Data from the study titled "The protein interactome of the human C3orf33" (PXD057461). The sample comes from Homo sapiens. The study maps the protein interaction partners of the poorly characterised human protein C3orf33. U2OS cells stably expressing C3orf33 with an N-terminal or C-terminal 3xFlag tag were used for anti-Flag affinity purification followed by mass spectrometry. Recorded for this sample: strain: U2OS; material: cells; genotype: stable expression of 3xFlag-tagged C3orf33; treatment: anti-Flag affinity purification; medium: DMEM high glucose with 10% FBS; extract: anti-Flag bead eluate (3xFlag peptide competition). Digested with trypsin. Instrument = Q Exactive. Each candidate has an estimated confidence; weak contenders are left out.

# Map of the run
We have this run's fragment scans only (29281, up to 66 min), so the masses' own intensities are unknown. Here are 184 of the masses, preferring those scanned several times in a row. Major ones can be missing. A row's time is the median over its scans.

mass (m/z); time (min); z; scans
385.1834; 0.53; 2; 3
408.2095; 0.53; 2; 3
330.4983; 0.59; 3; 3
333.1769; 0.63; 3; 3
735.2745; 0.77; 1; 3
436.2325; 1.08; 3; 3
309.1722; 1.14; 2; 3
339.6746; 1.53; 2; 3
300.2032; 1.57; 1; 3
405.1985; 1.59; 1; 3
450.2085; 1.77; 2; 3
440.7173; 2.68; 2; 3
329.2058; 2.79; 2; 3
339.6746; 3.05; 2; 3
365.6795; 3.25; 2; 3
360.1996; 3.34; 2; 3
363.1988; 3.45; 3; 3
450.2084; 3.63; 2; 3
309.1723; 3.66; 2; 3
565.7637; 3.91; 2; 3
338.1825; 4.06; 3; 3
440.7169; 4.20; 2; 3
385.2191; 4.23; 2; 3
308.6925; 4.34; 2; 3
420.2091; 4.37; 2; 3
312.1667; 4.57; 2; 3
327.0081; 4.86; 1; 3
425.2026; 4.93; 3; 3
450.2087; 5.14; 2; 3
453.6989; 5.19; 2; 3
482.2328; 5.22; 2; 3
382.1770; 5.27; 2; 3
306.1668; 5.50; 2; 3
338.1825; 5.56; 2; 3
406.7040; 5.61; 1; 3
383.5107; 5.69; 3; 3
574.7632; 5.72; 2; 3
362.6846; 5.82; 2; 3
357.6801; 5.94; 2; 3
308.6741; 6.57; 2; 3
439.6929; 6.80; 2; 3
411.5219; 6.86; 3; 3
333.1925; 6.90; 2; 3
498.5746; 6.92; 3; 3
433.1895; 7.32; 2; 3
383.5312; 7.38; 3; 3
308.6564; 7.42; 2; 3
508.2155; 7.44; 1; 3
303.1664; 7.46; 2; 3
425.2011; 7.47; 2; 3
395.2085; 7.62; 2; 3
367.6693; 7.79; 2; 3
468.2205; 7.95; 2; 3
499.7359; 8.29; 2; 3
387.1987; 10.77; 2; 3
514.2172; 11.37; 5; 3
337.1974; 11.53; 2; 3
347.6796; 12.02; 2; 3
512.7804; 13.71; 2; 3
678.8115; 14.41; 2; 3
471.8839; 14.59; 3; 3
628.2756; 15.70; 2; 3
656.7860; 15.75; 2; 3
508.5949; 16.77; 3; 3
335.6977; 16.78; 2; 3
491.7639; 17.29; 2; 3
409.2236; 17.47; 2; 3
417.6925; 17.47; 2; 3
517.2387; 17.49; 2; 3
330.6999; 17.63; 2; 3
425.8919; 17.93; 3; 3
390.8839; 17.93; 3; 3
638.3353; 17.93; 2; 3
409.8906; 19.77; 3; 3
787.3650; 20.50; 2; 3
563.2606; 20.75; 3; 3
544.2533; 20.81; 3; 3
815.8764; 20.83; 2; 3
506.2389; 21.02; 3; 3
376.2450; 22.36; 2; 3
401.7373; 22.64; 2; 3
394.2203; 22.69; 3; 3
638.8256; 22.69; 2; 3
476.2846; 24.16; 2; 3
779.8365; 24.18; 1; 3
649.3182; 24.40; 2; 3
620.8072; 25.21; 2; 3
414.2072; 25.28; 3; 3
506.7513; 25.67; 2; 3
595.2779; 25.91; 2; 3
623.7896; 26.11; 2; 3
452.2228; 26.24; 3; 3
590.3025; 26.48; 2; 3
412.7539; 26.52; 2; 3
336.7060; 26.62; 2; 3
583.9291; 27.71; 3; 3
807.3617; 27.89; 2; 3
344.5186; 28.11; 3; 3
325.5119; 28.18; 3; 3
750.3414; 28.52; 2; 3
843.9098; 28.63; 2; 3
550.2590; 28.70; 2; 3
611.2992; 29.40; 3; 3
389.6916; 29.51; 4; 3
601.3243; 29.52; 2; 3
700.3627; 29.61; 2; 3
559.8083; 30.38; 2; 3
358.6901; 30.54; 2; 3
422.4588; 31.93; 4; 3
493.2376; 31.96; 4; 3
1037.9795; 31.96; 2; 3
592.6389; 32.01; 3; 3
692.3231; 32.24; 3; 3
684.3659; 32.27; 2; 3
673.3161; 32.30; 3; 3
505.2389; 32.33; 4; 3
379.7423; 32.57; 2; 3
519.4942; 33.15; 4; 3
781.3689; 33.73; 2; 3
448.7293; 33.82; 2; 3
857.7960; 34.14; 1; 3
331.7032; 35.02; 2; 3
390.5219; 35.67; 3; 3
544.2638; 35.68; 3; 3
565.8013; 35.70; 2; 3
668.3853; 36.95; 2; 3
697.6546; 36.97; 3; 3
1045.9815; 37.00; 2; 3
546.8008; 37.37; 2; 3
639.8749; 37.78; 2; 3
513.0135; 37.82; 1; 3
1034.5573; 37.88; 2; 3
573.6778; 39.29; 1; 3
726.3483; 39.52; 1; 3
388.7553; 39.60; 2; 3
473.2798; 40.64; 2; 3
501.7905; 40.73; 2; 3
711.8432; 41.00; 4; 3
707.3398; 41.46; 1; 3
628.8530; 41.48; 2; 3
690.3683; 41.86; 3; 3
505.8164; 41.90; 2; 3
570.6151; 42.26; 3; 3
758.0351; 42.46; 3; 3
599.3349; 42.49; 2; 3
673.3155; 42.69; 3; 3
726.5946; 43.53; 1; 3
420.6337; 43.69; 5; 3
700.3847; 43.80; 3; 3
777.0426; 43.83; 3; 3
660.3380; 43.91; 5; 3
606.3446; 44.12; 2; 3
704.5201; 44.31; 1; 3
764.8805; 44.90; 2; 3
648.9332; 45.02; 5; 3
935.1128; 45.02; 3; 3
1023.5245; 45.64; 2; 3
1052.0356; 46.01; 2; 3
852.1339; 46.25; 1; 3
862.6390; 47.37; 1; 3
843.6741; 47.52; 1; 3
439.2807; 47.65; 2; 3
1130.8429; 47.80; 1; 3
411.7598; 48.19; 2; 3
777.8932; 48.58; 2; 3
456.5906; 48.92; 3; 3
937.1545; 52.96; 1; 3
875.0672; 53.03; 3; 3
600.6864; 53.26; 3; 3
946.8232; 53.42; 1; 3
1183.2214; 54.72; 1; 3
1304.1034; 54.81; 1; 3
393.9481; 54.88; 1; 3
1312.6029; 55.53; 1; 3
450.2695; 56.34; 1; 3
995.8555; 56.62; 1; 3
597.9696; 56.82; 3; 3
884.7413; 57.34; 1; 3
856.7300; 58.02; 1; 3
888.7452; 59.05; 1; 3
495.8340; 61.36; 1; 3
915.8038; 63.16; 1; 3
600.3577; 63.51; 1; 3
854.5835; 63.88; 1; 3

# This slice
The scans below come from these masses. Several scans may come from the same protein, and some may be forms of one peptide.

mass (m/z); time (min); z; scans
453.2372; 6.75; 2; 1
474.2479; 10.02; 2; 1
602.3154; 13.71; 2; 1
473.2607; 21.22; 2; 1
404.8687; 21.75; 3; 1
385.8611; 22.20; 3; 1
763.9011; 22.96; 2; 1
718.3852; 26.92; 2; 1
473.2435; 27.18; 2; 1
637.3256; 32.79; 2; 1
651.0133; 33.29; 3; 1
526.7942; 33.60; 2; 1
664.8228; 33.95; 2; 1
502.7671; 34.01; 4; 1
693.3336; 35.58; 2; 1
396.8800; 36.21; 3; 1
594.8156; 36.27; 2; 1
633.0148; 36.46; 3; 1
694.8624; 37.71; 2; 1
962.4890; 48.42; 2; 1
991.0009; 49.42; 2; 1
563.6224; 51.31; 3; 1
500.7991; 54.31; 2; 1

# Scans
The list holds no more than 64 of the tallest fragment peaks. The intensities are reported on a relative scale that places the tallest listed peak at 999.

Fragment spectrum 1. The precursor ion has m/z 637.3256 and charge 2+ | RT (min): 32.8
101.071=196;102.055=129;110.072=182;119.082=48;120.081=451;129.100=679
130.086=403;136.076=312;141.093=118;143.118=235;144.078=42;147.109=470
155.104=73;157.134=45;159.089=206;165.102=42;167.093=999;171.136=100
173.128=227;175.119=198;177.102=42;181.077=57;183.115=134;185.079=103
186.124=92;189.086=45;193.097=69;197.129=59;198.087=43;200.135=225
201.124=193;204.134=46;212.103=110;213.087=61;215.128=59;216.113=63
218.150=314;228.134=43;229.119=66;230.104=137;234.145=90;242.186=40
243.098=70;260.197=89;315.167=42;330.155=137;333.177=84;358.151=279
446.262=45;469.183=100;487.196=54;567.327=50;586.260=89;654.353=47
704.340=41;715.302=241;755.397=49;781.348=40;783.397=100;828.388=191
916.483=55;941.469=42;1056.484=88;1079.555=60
Annotated peaks: y(2) 218.150; y(3) 333.177; y(4) 446.262; y(8) 916.483; y(9) 1079.555; b(2) 358.151; b(3) 487.196; b(4) 586.260; b(5) 715.302; b(6) 828.388; b(7) 941.469; b(8) 1056.484; y(1)-NH3 130.086; y(2)-NH3 201.124; y(3)-H2O 315.167; b(3)-H2O 469.183; a(1) 167.093; a(2) 330.155; EV internal 229.119; imm(E) 102.055; imm(H) 110.072; imm(Y) 136.076
Best candidate: H[Carbamidomethyl]YEVEILDAK [65%]; alternatively [Carbamidomethyl]-HYEVEILDAK [25%]
Positional isomers that this scan does not fully resolve.
Protein: Very-long-chain enoyl-CoA reductase (TECR, Q9NZ01)

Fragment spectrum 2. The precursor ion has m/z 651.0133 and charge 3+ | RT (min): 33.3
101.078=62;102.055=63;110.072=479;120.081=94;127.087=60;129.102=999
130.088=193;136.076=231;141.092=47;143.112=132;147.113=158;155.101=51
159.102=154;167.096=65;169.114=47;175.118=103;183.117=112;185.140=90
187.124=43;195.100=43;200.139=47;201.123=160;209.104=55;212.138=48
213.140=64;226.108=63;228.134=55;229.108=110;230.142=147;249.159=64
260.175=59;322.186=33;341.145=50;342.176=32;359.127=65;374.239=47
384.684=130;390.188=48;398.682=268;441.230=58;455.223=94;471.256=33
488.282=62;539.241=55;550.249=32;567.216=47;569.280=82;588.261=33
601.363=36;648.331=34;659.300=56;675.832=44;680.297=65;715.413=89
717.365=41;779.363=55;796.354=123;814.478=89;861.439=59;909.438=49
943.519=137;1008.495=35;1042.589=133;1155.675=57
Annotated peaks: y(1) 147.113; y(3) 374.239; y(4) 488.282; y(5) 601.363; y(6) 715.413; y(7) 814.478; y(8) 943.519; y(9) 1042.589; y(10) 1155.675; y(15)²⁺ 861.439; b(5) 588.261; b(6) 659.300; b(7) 796.354; b(7)²⁺ 398.682; b(8) 909.438; b(8)²⁺ 455.223; b(9) 1008.495; b(10)²⁺ 569.280; b(12)²⁺ 675.832; y(1)-H2O 129.102; y(1)-NH3 130.088; y(4)-NH3 471.256; b(2)-H2O 212.138; AHL internal 322.186; NLN internal 342.176; imm(E) 102.055; imm(H) 110.072
Best candidate: TKENDAHLVEVNLNNIK [99%]
Protein: Tropomodulin-3 (TMOD3, Q9NYL9)

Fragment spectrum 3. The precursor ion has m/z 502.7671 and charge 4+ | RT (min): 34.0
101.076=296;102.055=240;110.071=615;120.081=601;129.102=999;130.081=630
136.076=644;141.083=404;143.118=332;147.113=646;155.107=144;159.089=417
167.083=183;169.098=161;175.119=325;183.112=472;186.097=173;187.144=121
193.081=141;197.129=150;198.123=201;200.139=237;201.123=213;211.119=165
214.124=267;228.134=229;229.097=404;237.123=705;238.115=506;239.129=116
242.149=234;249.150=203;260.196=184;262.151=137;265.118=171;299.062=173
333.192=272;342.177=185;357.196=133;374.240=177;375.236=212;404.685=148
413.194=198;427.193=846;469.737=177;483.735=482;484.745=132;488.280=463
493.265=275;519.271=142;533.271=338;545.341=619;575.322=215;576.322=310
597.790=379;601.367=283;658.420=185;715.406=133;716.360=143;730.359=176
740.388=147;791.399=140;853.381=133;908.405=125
Annotated peaks: y(1) 147.113; y(2) 260.196; y(3) 374.240; y(4) 488.280; y(5) 601.367; y(6) 715.406; b(4)²⁺ 237.123; b(7) 853.381; b(7)²⁺ 427.193; b(8)²⁺ 483.735; b(9)²⁺ 533.271; b(10)²⁺ 597.790; y(1)-H2O 129.102; NLN internal 342.177; imm(E) 102.055; imm(H) 110.071
Best candidate: TKENDAH[Carbamidomethyl]LVEVNLNNIK [45%]; alternatively [Carbamidomethyl]-TKENDAHLVEVNLNNIK [15%]; alternatively TKE[Carbamidomethyl]NDAHLVEVNLNNIK [5%]
Positional isomers that this scan does not fully resolve.
Protein: Tropomodulin-3 (TMOD3, Q9NYL9), if the peptide is right

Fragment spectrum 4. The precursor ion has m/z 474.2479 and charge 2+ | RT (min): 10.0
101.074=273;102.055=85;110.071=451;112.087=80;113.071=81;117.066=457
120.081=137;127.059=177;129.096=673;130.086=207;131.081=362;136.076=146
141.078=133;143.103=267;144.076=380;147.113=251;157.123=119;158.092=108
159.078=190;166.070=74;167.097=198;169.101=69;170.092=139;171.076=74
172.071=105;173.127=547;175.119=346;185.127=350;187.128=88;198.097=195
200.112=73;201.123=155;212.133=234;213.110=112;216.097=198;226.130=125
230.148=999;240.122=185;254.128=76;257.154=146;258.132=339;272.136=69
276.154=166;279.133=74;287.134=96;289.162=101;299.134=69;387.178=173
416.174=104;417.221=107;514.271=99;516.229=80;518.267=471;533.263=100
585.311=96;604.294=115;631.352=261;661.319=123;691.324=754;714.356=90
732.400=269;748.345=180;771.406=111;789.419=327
Annotated peaks: y(1) 175.119; y(2) 289.162; y(3) 417.221; y(4) 518.267; y(5) 631.352; y(6) 732.400; y(7) 789.419; b(1) 159.078; b(2) 216.097; y(1)-NH3 158.092; y(2)-NH3 272.136; y(7)-H2O 771.406; b(3)-H2O 299.134; a(1) 131.081; imm(R-NH3) 112.087
Best candidate: [Carbamidomethyl]-TGTLTQNR [80%]
Protein: Sodium/potassium-transporting ATPase subunit alpha-1 (ATP1A1, P05023) (or a close relative), if the peptide is right

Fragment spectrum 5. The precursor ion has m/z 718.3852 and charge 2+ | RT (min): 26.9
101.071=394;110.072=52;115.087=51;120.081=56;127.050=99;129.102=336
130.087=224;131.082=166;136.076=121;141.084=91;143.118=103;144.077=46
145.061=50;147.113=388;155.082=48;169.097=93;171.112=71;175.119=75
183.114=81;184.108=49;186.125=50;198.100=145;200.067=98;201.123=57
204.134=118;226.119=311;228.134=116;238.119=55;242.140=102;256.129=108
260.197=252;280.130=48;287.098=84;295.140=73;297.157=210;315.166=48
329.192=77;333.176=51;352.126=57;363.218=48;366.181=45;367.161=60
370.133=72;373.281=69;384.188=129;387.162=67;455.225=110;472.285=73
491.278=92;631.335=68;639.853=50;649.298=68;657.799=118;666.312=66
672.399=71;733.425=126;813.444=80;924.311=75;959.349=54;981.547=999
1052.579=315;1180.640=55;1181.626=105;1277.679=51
Annotated peaks: y(1) 175.119; y(3) 329.192; y(8) 813.444; y(10) 981.547; y(10)²⁺ 491.278; y(11) 1052.579; y(12) 1180.640; y(13) 1277.679; b(2) 256.129; b(3) 384.188; b(4) 455.225; b(2)-H2O 238.119; b(3)-H2O 366.181; b(3)-NH3 367.161; a(1) 131.082; a(2) 228.134; PQA internal 297.157; imm(Q) 101.071
Best candidate: [Carbamidomethyl]-TPQAPASANLVGPR [80%]
Protein: Serine/arginine repetitive matrix protein 2 (SRRM2, Q9UQ35), if the peptide is right

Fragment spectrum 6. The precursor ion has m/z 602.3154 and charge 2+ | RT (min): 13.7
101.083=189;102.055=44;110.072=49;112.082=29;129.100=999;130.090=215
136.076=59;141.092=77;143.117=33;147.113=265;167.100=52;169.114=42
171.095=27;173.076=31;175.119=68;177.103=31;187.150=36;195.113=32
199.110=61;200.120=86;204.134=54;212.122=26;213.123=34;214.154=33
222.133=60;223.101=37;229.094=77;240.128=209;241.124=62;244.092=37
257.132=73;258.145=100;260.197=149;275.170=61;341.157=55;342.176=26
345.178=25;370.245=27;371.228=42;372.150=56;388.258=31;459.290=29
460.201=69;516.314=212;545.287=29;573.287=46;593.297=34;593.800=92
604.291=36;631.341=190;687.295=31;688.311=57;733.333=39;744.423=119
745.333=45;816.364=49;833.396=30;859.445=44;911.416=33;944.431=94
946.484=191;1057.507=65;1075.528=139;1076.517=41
Annotated peaks: y(1) 147.113; y(2) 260.197; y(3) 388.258; y(4) 459.290; y(9) 1075.528; b(6) 745.333; b(7) 816.364; b(8) 944.431; b(9) 1057.507; y(3)-H2O 370.245; y(3)-NH3 371.228; p-NH3²⁺ 593.800; imm(E) 102.055
Best candidate: KQEEETAQLK [80%]; alternatively KEQEETAQLK [15%]
The peaks leave doubt about the order of one residue pair.
Protein: Rab GTPase-activating protein 1-like, isoform 10 (RABGAP1L, B7ZAP0), if the peptide is right

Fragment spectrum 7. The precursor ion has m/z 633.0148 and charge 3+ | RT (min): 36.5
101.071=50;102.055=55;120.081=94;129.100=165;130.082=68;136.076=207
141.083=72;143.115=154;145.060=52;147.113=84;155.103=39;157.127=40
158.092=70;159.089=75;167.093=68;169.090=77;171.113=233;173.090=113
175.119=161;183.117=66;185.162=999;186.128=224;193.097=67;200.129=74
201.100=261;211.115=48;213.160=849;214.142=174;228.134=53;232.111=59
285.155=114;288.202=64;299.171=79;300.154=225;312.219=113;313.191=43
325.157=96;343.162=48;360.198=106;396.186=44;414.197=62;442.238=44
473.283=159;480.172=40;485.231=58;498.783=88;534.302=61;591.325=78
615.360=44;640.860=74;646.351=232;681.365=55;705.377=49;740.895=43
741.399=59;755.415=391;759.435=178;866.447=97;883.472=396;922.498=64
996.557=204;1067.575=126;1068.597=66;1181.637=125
Annotated peaks: no ion series assigned
Best candidate: not identified

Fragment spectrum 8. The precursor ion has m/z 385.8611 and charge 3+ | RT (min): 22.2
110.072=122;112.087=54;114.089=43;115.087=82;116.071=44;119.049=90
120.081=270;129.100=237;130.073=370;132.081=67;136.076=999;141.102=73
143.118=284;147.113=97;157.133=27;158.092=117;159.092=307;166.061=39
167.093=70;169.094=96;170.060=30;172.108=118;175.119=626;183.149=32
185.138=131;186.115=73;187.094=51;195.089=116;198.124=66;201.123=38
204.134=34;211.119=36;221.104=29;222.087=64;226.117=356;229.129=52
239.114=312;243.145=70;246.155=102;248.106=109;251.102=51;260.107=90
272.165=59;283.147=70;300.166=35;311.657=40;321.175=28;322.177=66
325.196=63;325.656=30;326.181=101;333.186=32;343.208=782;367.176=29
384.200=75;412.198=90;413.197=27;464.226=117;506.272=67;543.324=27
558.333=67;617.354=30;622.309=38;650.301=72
Annotated peaks: y(1) 175.119; y(2) 246.155; y(3) 343.208; y(3)²⁺ 172.108; y(4) 506.272; b(2) 239.114; b(4) 464.226; b(5) 650.301; b(5)²⁺ 325.656; y(1)-NH3 158.092; y(2)-NH3 229.129; y(3)-H2O 325.196; y(3)-NH3 326.181; b(2)-H2O 221.104; a(2) 211.119; a(5) 622.309; PQ-CO internal 198.124; PQ internal 226.117; PQW internal 412.198; imm(H) 110.072; imm(R-NH3) 112.087; imm(Y) 136.076; imm(W) 159.092
Best candidate: THPQWYPAR [99%]
Protein: Very-long-chain enoyl-CoA reductase (TECR, Q9NZ01)

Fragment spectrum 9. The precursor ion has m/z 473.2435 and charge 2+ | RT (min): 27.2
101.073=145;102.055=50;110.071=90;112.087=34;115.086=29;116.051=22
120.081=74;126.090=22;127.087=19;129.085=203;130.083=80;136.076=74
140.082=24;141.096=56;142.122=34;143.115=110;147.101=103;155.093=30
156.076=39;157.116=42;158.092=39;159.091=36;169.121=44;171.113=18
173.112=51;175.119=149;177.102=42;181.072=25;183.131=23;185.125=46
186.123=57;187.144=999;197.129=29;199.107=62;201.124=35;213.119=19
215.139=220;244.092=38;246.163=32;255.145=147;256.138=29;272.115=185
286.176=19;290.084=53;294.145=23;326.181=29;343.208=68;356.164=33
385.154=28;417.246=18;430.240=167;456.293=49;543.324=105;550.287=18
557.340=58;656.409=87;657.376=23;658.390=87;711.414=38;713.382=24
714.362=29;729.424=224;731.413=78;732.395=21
Annotated peaks: y(1) 175.119; y(3) 343.208; y(4) 430.240; y(5) 543.324; y(6) 656.409; b(2) 290.084; y(1)-NH3 158.092; y(2)-NH3 255.145; y(3)-NH3 326.181; b(3)-H2O 385.154; a(1) 102.055; imm(R-NH3) 112.087
Best candidate: EC[Carbamidomethyl]LLSAPR [99%]
Protein: Condensin-2 complex subunit G2 (NCAPG2, Q86XI2)

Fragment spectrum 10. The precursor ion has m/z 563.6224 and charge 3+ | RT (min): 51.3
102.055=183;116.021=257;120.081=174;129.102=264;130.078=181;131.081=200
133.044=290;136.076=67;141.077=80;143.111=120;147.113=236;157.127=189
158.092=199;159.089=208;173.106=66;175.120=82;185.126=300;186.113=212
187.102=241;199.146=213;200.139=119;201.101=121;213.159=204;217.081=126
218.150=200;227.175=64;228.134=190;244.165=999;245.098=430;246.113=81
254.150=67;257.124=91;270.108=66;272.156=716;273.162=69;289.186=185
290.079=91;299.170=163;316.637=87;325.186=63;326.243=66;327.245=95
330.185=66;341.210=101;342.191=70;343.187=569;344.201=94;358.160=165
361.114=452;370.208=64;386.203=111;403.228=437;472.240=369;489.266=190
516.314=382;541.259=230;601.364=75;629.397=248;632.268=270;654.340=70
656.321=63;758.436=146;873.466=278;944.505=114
Annotated peaks: y(1) 147.113; y(2) 218.150; y(3) 289.186; y(4) 403.228; y(5) 516.314; y(6) 629.397; y(7) 758.436; y(8) 873.466; y(9) 944.505; b(4) 472.240; b(5) 632.268; y(1)-H2O 129.102; y(2)-H2O 200.139; y(4)-NH3 386.203; b(2)-H2O 254.150; b(3)-H2O 325.186; a(1) 131.081; a(2) 244.165; NAA internal 257.124; INA internal 299.170; DEL internal 358.160; AEC[Carbamidomethyl] internal 361.114; INAA internal 370.208; imm(E) 102.055; imm(C(cam)) 133.044
Best candidate: [Carbamidomethyl]-TIAEC[Carbamidomethyl]LADELINAAK [75%]
Protein: Small ribosomal subunit protein uS7 (RPS5, P46782), if the peptide is right

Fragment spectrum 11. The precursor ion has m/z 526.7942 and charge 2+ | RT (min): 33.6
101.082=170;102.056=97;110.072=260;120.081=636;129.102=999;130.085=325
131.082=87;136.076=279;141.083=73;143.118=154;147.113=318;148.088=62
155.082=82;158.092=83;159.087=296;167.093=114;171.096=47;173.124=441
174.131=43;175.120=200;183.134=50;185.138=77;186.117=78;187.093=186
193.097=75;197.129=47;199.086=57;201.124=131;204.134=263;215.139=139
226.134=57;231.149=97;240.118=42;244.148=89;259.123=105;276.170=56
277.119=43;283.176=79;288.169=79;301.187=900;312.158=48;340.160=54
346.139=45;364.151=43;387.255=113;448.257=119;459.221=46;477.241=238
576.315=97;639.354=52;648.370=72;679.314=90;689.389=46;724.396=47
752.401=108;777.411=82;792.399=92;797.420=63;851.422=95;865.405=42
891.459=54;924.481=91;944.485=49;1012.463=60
Annotated peaks: y(1) 147.113; y(2) 204.134; y(3) 301.187; y(4) 448.257; y(6) 648.370; y(7) 777.411; y(8) 924.481; b(2) 276.170; b(6) 752.401; y(1)-H2O 129.102; y(1)-NH3 130.085; y(3)-H2O 283.176; FES-H2O internal 346.139; FES internal 364.151; imm(E) 102.056; imm(F) 120.081
Best candidate: KFESLFPGK [99%]
Protein: Protein flightless-1 homolog (FLII, Q13045)

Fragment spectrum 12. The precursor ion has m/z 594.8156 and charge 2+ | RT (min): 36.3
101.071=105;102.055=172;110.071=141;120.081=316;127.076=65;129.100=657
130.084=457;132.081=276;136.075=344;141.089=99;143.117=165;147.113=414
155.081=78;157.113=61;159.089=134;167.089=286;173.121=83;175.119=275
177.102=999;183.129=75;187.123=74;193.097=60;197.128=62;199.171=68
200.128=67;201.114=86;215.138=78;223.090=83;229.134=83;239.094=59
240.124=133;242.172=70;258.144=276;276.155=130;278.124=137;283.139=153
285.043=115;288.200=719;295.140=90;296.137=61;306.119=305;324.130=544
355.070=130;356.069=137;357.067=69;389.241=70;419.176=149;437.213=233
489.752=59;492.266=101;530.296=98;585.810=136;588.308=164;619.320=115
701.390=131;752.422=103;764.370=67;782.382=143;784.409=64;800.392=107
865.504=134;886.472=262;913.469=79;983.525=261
Annotated peaks: y(1) 147.113; y(2) 276.155; y(3) 389.241; y(6) 752.422; y(7) 865.504; y(8)²⁺ 530.296; b(2) 324.130; b(3) 437.213; b(6) 800.392; b(7) 913.469; y(1)-NH3 130.084; y(2)-H2O 258.144; b(2)-H2O 306.119; b(5)-H2O 619.320; b(6)-H2O 782.382; a(1) 102.055; a(2) 296.137; p-H2O²⁺ 585.810; imm(H) 110.071; imm(Y) 136.075
Best candidate: EH[Carbamidomethyl]LLSYLEK [65%]; alternatively [Carbamidomethyl]-EHLLSYLEK [5%]
Positional isomers that this scan does not fully resolve.
Protein: Tropomodulin-3 (TMOD3, Q9NYL9), if the peptide is right

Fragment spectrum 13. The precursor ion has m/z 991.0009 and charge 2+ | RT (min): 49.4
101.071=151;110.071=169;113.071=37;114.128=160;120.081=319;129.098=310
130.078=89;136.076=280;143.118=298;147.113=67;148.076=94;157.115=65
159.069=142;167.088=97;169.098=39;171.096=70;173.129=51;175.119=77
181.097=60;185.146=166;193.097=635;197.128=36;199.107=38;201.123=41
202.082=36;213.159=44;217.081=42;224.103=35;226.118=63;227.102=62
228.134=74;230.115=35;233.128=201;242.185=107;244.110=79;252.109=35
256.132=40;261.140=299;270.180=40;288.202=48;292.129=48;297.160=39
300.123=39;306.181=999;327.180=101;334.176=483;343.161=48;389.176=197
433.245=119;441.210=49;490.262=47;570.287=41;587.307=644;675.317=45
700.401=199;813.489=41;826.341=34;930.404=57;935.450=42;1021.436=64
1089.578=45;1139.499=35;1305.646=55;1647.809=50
Annotated peaks: y(1) 147.113; y(5) 490.262; y(6) 587.307; y(7) 700.401; y(8) 813.489; y(10) 1089.578; y(12) 1305.646; y(15) 1647.809; b(2) 334.176; b(3) 433.245; b(8) 1021.436; y(6)-NH3 570.287; a(1) 193.097; a(2) 306.181; PT-H2O internal 181.097; PT internal 199.107; LV internal 213.159; DT internal 217.081; VQ internal 228.134; TGA internal 230.115; VQD internal 343.161; PTGAN internal 441.210; imm(Q) 101.071; imm(F) 120.081; imm(Y) 136.076
Best candidate: [Carbamidomethyl]-YLVQDTDEFILPTGANK [70%]
Protein: Mitochondrial import inner membrane translocase subunit Tim23B (TIMM23B, Q5SRD1) (or a close relative), if the peptide is right

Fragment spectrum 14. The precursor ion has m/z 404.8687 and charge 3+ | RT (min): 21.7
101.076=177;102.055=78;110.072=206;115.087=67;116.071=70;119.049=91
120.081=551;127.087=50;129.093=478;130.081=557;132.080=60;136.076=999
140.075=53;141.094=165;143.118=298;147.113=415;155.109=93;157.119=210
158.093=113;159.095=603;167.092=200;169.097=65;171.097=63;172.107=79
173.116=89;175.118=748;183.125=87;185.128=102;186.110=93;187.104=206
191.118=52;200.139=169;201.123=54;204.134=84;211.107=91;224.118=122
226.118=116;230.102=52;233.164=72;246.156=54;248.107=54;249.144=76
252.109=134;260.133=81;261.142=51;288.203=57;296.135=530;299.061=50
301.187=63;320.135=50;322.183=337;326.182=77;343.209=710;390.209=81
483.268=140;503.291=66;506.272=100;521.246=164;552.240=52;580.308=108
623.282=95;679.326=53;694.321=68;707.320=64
Compared with scan 8, this peptide measures about 57.02 Da heavier. The peaks in common include scan 8's y(1), y(2), y(3), y(3)²⁺ and y(4). Moved by the same mass: scan 8's b(2) to 296.135, b(4) to 521.246, b(5) to 707.320.
Annotated peaks: y(1) 175.118; y(2) 246.156; y(3) 343.209; y(3)²⁺ 172.107; y(4) 506.272; b(2) 296.135; b(4) 521.246; b(5) 707.320; y(1)-NH3 158.093; y(3)-NH3 326.182; a(5) 679.326; imm(H) 110.072; imm(Y) 136.076
Best candidate: TH[Carbamidomethyl]PQWYPAR [60%]; alternatively [Carbamidomethyl]-THPQWYPAR [15%]
Positional isomers that this scan does not fully resolve.
Protein: Very-long-chain enoyl-CoA reductase (TECR, Q9NZ01), if the peptide is right

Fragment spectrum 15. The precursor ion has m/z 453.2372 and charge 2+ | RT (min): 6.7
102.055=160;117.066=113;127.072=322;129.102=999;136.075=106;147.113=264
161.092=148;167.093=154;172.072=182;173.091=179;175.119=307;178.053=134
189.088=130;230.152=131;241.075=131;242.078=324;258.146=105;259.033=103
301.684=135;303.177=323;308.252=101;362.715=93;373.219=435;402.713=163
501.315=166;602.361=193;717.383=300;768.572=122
Annotated peaks: y(1) 175.119; y(3) 373.219; y(4) 501.315; y(5) 602.361; y(5)²⁺ 301.684; y(6) 717.383; y(7)²⁺ 402.713; b(2) 189.088; a(2) 161.092
Best candidate: TSDTKPTR [99%]
Protein: THO complex subunit 1 (THOC1, Q96FV9)

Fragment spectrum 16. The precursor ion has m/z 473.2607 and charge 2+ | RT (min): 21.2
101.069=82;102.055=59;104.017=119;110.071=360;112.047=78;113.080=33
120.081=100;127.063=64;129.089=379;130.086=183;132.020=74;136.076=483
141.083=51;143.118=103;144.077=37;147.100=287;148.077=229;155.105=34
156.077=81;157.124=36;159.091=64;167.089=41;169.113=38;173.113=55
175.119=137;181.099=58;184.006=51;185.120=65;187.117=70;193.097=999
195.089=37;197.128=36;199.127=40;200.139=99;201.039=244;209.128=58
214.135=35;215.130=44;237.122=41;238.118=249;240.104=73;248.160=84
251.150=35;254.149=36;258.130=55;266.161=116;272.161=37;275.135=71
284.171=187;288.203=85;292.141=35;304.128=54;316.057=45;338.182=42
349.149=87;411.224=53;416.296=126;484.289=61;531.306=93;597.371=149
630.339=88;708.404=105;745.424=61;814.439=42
Annotated peaks: y(2) 284.171; y(4) 484.289; y(5) 597.371; b(2) 349.149; y(1)-NH3 130.086; y(2)-H2O 266.161; y(6)-NH3 708.404; a(1) 193.097; SIH internal 338.182; imm(H) 110.071; imm(Y) 136.076
Best candidate: [Carbamidomethyl]-YQLSIHK [35%]
Protein: Sodium/potassium-transporting ATPase subunit alpha-1 (ATP1A1, P05023), if the peptide is right

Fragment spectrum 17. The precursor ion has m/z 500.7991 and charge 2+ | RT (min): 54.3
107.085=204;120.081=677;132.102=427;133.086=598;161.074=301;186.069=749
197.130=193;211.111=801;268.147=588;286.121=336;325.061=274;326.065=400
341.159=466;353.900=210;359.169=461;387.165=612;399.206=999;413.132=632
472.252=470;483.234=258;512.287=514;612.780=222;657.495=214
Annotated peaks: y(1) 132.102; b(2) 286.121; b(3) 399.206; b(4) 512.287; a(1) 161.074; imm(F) 120.081
Best candidate: [Carbamidomethyl]-MPIIPFLL [65%]
Protein: Very-long-chain enoyl-CoA reductase (TECR, Q9NZ01), if the peptide is right

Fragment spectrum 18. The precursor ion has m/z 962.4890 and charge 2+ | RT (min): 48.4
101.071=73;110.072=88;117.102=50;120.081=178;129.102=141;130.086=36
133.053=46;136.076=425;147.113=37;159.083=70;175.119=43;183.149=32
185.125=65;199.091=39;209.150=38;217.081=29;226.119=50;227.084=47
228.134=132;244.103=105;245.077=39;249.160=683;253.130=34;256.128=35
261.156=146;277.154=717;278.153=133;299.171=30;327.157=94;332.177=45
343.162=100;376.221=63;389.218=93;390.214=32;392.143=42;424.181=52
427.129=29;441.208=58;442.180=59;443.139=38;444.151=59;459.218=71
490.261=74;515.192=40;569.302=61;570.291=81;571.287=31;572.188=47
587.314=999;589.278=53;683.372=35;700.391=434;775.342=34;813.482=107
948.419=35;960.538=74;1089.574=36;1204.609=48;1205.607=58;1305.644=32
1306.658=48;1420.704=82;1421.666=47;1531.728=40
Annotated peaks: y(1) 147.113; y(2) 261.156; y(4) 389.218; y(5) 490.261; y(6) 587.314; y(7) 700.391; y(8) 813.482; y(9) 960.538; y(10) 1089.574; y(11) 1204.609; y(12) 1305.644; y(13) 1420.704; b(2) 277.154; b(3) 376.221; y(1)-H2O 129.102; y(1)-NH3 130.086; y(6)-H2O 569.302; y(6)-NH3 570.291; y(7)-NH3 683.372; y(14)-NH3 1531.728; a(2) 249.160; DT internal 217.081; VQ internal 228.134; DE internal 245.077; PTG internal 256.128; VQD internal 343.162; DEF internal 392.143; PTGAN internal 441.208; imm(Q) 101.071; imm(F) 120.081; imm(Y) 136.076; y(11) M+1 1205.607; y(12) M+1 1306.658
Best candidate: YLVQDTDEFILPTGANK [99%]
Protein: Mitochondrial import inner membrane translocase subunit Tim23B (TIMM23B, Q5SRD1) (or a close relative)

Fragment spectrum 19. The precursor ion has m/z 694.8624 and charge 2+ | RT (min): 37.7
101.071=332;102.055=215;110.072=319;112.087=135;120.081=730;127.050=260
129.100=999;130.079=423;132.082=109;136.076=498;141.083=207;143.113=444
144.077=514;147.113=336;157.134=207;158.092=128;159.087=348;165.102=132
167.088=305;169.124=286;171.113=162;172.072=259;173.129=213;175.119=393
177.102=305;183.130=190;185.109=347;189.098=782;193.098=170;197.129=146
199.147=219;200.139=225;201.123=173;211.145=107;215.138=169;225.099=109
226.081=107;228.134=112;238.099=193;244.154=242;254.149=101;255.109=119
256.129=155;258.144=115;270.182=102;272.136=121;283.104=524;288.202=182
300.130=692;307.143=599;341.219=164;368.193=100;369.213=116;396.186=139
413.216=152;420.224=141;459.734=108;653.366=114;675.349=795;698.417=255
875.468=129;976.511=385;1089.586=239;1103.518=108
Annotated peaks: y(1) 147.113; y(2) 307.143; y(3) 420.224; y(6) 675.349; y(8) 875.468; y(9) 976.511; y(10) 1089.586; b(1) 172.072; b(2) 300.130; b(3) 413.216; b(2)-NH3 283.104; b(3)-NH3 396.186; a(1) 144.077; a(2) 272.136; PSA internal 256.129; LPSA internal 369.213; imm(Q) 101.071
Best candidate: [Carbamidomethyl]-NQLTSLPSAIC[Carbamidomethyl]K [80%]
Protein: Protein flightless-1 homolog (FLII, Q13045), if the peptide is right

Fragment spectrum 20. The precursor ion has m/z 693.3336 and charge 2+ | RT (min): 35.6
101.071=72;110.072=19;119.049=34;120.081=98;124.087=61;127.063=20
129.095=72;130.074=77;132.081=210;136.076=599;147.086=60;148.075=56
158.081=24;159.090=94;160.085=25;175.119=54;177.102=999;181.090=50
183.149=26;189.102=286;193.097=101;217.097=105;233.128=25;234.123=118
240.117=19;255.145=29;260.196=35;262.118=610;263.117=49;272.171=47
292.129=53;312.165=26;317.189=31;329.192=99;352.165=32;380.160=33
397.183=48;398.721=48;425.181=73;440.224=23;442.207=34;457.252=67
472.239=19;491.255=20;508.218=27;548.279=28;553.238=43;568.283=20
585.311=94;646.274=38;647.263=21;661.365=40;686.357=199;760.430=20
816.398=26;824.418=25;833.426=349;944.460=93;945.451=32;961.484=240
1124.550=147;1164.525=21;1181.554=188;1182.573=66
Annotated peaks: y(1) 175.119; y(2) 272.171; y(3) 329.192; y(4) 457.252; y(5) 585.311; y(6) 686.357; y(7) 833.426; y(8) 961.484; y(9) 1124.550; b(2) 262.118; b(3) 425.181; b(4) 553.238; y(2)-NH3 255.145; y(3)-NH3 312.165; y(4)-NH3 440.224; y(5)-NH3 568.283; y(7)-NH3 816.398; y(8)-NH3 944.460; y(8)-H2O²⁺ 472.239; a(1) 177.102; a(2) 234.123; a(3) 397.183; YQ internal 292.129; imm(Q) 101.071; imm(F) 120.081; imm(Y) 136.076
Best candidate: [Carbamidomethyl]-FGYQFTQQGPR [75%]
Protein: Tropomodulin-3 (TMOD3, Q9NYL9), if the peptide is right

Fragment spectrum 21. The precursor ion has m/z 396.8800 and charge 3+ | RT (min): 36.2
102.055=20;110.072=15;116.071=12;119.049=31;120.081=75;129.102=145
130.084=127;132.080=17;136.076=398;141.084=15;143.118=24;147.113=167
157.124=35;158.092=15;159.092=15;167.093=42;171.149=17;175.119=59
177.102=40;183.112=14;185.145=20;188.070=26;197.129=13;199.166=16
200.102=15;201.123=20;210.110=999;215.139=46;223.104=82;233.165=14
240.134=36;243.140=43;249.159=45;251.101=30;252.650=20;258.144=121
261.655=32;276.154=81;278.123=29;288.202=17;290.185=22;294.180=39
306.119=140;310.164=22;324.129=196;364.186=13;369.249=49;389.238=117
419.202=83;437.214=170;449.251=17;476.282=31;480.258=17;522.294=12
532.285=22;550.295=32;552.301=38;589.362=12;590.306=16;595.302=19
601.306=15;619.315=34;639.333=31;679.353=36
Annotated peaks: y(1) 147.113; y(2) 276.154; y(3) 389.238; y(4) 552.301; y(5) 639.333; b(2) 324.129; b(3) 437.214; b(4) 550.295; y(1)-H2O 129.102; y(1)-NH3 130.084; y(2)-H2O 258.144; b(2)-H2O 306.119; b(3)-H2O 419.202; b(4)-H2O 532.285; b(5)-H2O 619.315; b(5)-H2O²⁺ 310.164; a(1) 102.055; LS-H2O internal 183.112; LS internal 201.123; SY internal 251.101; LSY internal 364.186; imm(H) 110.072; imm(Y) 136.076
Best candidate: EH[Carbamidomethyl]LLSYLEK [40%]; alternatively [Carbamidomethyl]-EHLLSYLEK [25%]; alternatively E[Carbamidomethyl]HLLSYLEK [5%]
Positional isomers that this scan does not fully resolve.
Protein: Tropomodulin-3 (TMOD3, Q9NYL9), if the peptide is right

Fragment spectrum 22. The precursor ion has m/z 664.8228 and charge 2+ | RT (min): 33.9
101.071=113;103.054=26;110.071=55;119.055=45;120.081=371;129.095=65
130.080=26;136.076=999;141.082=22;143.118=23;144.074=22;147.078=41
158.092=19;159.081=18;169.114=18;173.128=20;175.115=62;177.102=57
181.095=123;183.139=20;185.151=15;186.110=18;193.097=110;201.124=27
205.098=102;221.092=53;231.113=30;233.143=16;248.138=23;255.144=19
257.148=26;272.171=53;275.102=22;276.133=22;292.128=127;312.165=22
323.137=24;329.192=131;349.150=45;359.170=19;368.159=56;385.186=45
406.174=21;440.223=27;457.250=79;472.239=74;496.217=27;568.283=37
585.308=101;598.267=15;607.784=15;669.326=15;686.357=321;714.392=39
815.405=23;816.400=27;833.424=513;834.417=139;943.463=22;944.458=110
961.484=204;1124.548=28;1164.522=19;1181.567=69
Annotated peaks: y(2) 272.171; y(3) 329.192; y(4) 457.250; y(5) 585.308; y(6) 686.357; y(7) 833.424; y(8) 961.484; y(9) 1124.548; y(10) 1181.567; b(2) 205.098; b(3) 368.159; b(4) 496.217; y(1)-NH3 158.092; y(2)-NH3 255.144; y(3)-NH3 312.165; y(4)-NH3 440.223; y(5)-NH3 568.283; y(6)-NH3 669.326; y(7)-NH3 816.400; y(8)-H2O 943.463; y(8)-NH3 944.458; y(8)-H2O²⁺ 472.239; a(2) 177.102; GY-CO internal 193.097; GY internal 221.092; QF-CO internal 248.138; QF internal 276.133; YQ internal 292.128; GYQ internal 349.150; imm(Q) 101.071; imm(F) 120.081; imm(Y) 136.076
Best candidate: FGYQFTQQGPR [99%]
Protein: Tropomodulin-3 (TMOD3, Q9NYL9)

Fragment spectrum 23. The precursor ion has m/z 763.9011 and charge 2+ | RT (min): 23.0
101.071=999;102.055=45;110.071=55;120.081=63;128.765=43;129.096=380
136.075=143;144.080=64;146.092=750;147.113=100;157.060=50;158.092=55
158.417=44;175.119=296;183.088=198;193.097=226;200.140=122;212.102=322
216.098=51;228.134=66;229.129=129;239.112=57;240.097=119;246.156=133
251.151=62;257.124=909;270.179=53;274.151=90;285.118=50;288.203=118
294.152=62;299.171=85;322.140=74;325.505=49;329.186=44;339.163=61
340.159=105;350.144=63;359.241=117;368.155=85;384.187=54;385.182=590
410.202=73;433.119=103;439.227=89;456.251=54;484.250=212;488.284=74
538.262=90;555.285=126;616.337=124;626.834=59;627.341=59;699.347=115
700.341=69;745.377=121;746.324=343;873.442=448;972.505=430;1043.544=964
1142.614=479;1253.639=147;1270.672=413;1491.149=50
Annotated peaks: y(1) 175.119; y(2) 246.156; y(3) 359.241; y(4) 488.284; y(5) 616.337; y(6) 745.377; y(7) 873.442; y(8) 972.505; y(9) 1043.544; y(10) 1142.614; y(11) 1270.672; b(2) 257.124; b(3) 385.182; b(4) 484.250; b(5) 555.285; y(1)-NH3 158.092; y(11)-NH3 1253.639; y(11)-H2O²⁺ 626.834; b(2)-H2O 239.112; b(2)-NH3 240.097; b(3)-NH3 368.155; b(5)-NH3 538.262; a(1) 101.071; a(2) 229.129; QV-CO internal 200.140; QV internal 228.134; VAV internal 270.179; QVA internal 299.171; imm(E) 102.055; y(11)-H2O²⁺ M+1 627.341
Best candidate: [Carbamidomethyl]-AQQVAVQEQEIAR [60%]
Protein: Flotillin-1 (FLOT1, O75955), if the peptide is right

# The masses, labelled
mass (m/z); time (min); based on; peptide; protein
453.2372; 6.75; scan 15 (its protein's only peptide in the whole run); TSDTKPTR; THOC1 (rests on one peptide)
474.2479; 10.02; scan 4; [Carbamidomethyl]-TGTLTQNR (uncertain); ATP1A1 (or a close relative), if the peptide is right
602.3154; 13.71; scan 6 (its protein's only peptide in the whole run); KQEEETAQLK (uncertain); RABGAP1L, if the peptide is right (rests on one peptide)
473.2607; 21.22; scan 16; [Carbamidomethyl]-YQLSIHK (only a guess); ATP1A1, if the peptide is right
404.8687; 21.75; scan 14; TH[Carbamidomethyl]PQWYPAR (uncertain); TECR, if the peptide is right
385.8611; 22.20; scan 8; THPQWYPAR; TECR
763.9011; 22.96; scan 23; [Carbamidomethyl]-AQQVAVQEQEIAR (uncertain); FLOT1, if the peptide is right
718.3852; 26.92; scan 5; [Carbamidomethyl]-TPQAPASANLVGPR (uncertain); SRRM2, if the peptide is right
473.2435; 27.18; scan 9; EC[Carbamidomethyl]LLSAPR; NCAPG2
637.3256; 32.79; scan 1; H[Carbamidomethyl]YEVEILDAK (site uncertain); TECR
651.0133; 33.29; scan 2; TKENDAHLVEVNLNNIK; TMOD3
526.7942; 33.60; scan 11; KFESLFPGK; FLII
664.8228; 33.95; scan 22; FGYQFTQQGPR; TMOD3
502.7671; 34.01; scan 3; TKENDAH[Carbamidomethyl]LVEVNLNNIK (only a guess); TMOD3, if the peptide is right
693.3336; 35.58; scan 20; [Carbamidomethyl]-FGYQFTQQGPR (uncertain); TMOD3, if the peptide is right
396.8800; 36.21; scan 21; EH[Carbamidomethyl]LLSYLEK (only a guess); TMOD3, if the peptide is right
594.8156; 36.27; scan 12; EH[Carbamidomethyl]LLSYLEK (uncertain); TMOD3, if the peptide is right
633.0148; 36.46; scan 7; unassigned; -
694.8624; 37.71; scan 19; [Carbamidomethyl]-NQLTSLPSAIC[Carbamidomethyl]K (uncertain); FLII, if the peptide is right
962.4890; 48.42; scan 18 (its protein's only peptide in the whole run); YLVQDTDEFILPTGANK; TIMM23B (or a close relative) (rests on one peptide)
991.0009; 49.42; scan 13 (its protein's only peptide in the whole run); [Carbamidomethyl]-YLVQDTDEFILPTGANK (uncertain); TIMM23B (or a close relative), if the peptide is right (rests on one peptide)
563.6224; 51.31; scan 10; [Carbamidomethyl]-TIAEC[Carbamidomethyl]LADELINAAK (uncertain); RPS5, if the peptide is right
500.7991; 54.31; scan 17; [Carbamidomethyl]-MPIIPFLL (uncertain); TECR, if the peptide is right

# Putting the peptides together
- Scans 1 and 8: 2 peptides of Very-long-chain enoyl-CoA reductase (TECR, Q9NZ01). These scans cover residues 3-12 and 39-47 of its 308 residues. Scans 14 and 17 may belong here too.
- Scans 2 and 22: 2 peptides of Tropomodulin-3 (TMOD3, Q9NYL9). These scans cover residues 193-209 and 318-328 of its 352 residues. Scans 3, 12, 20 and 21 may belong here too.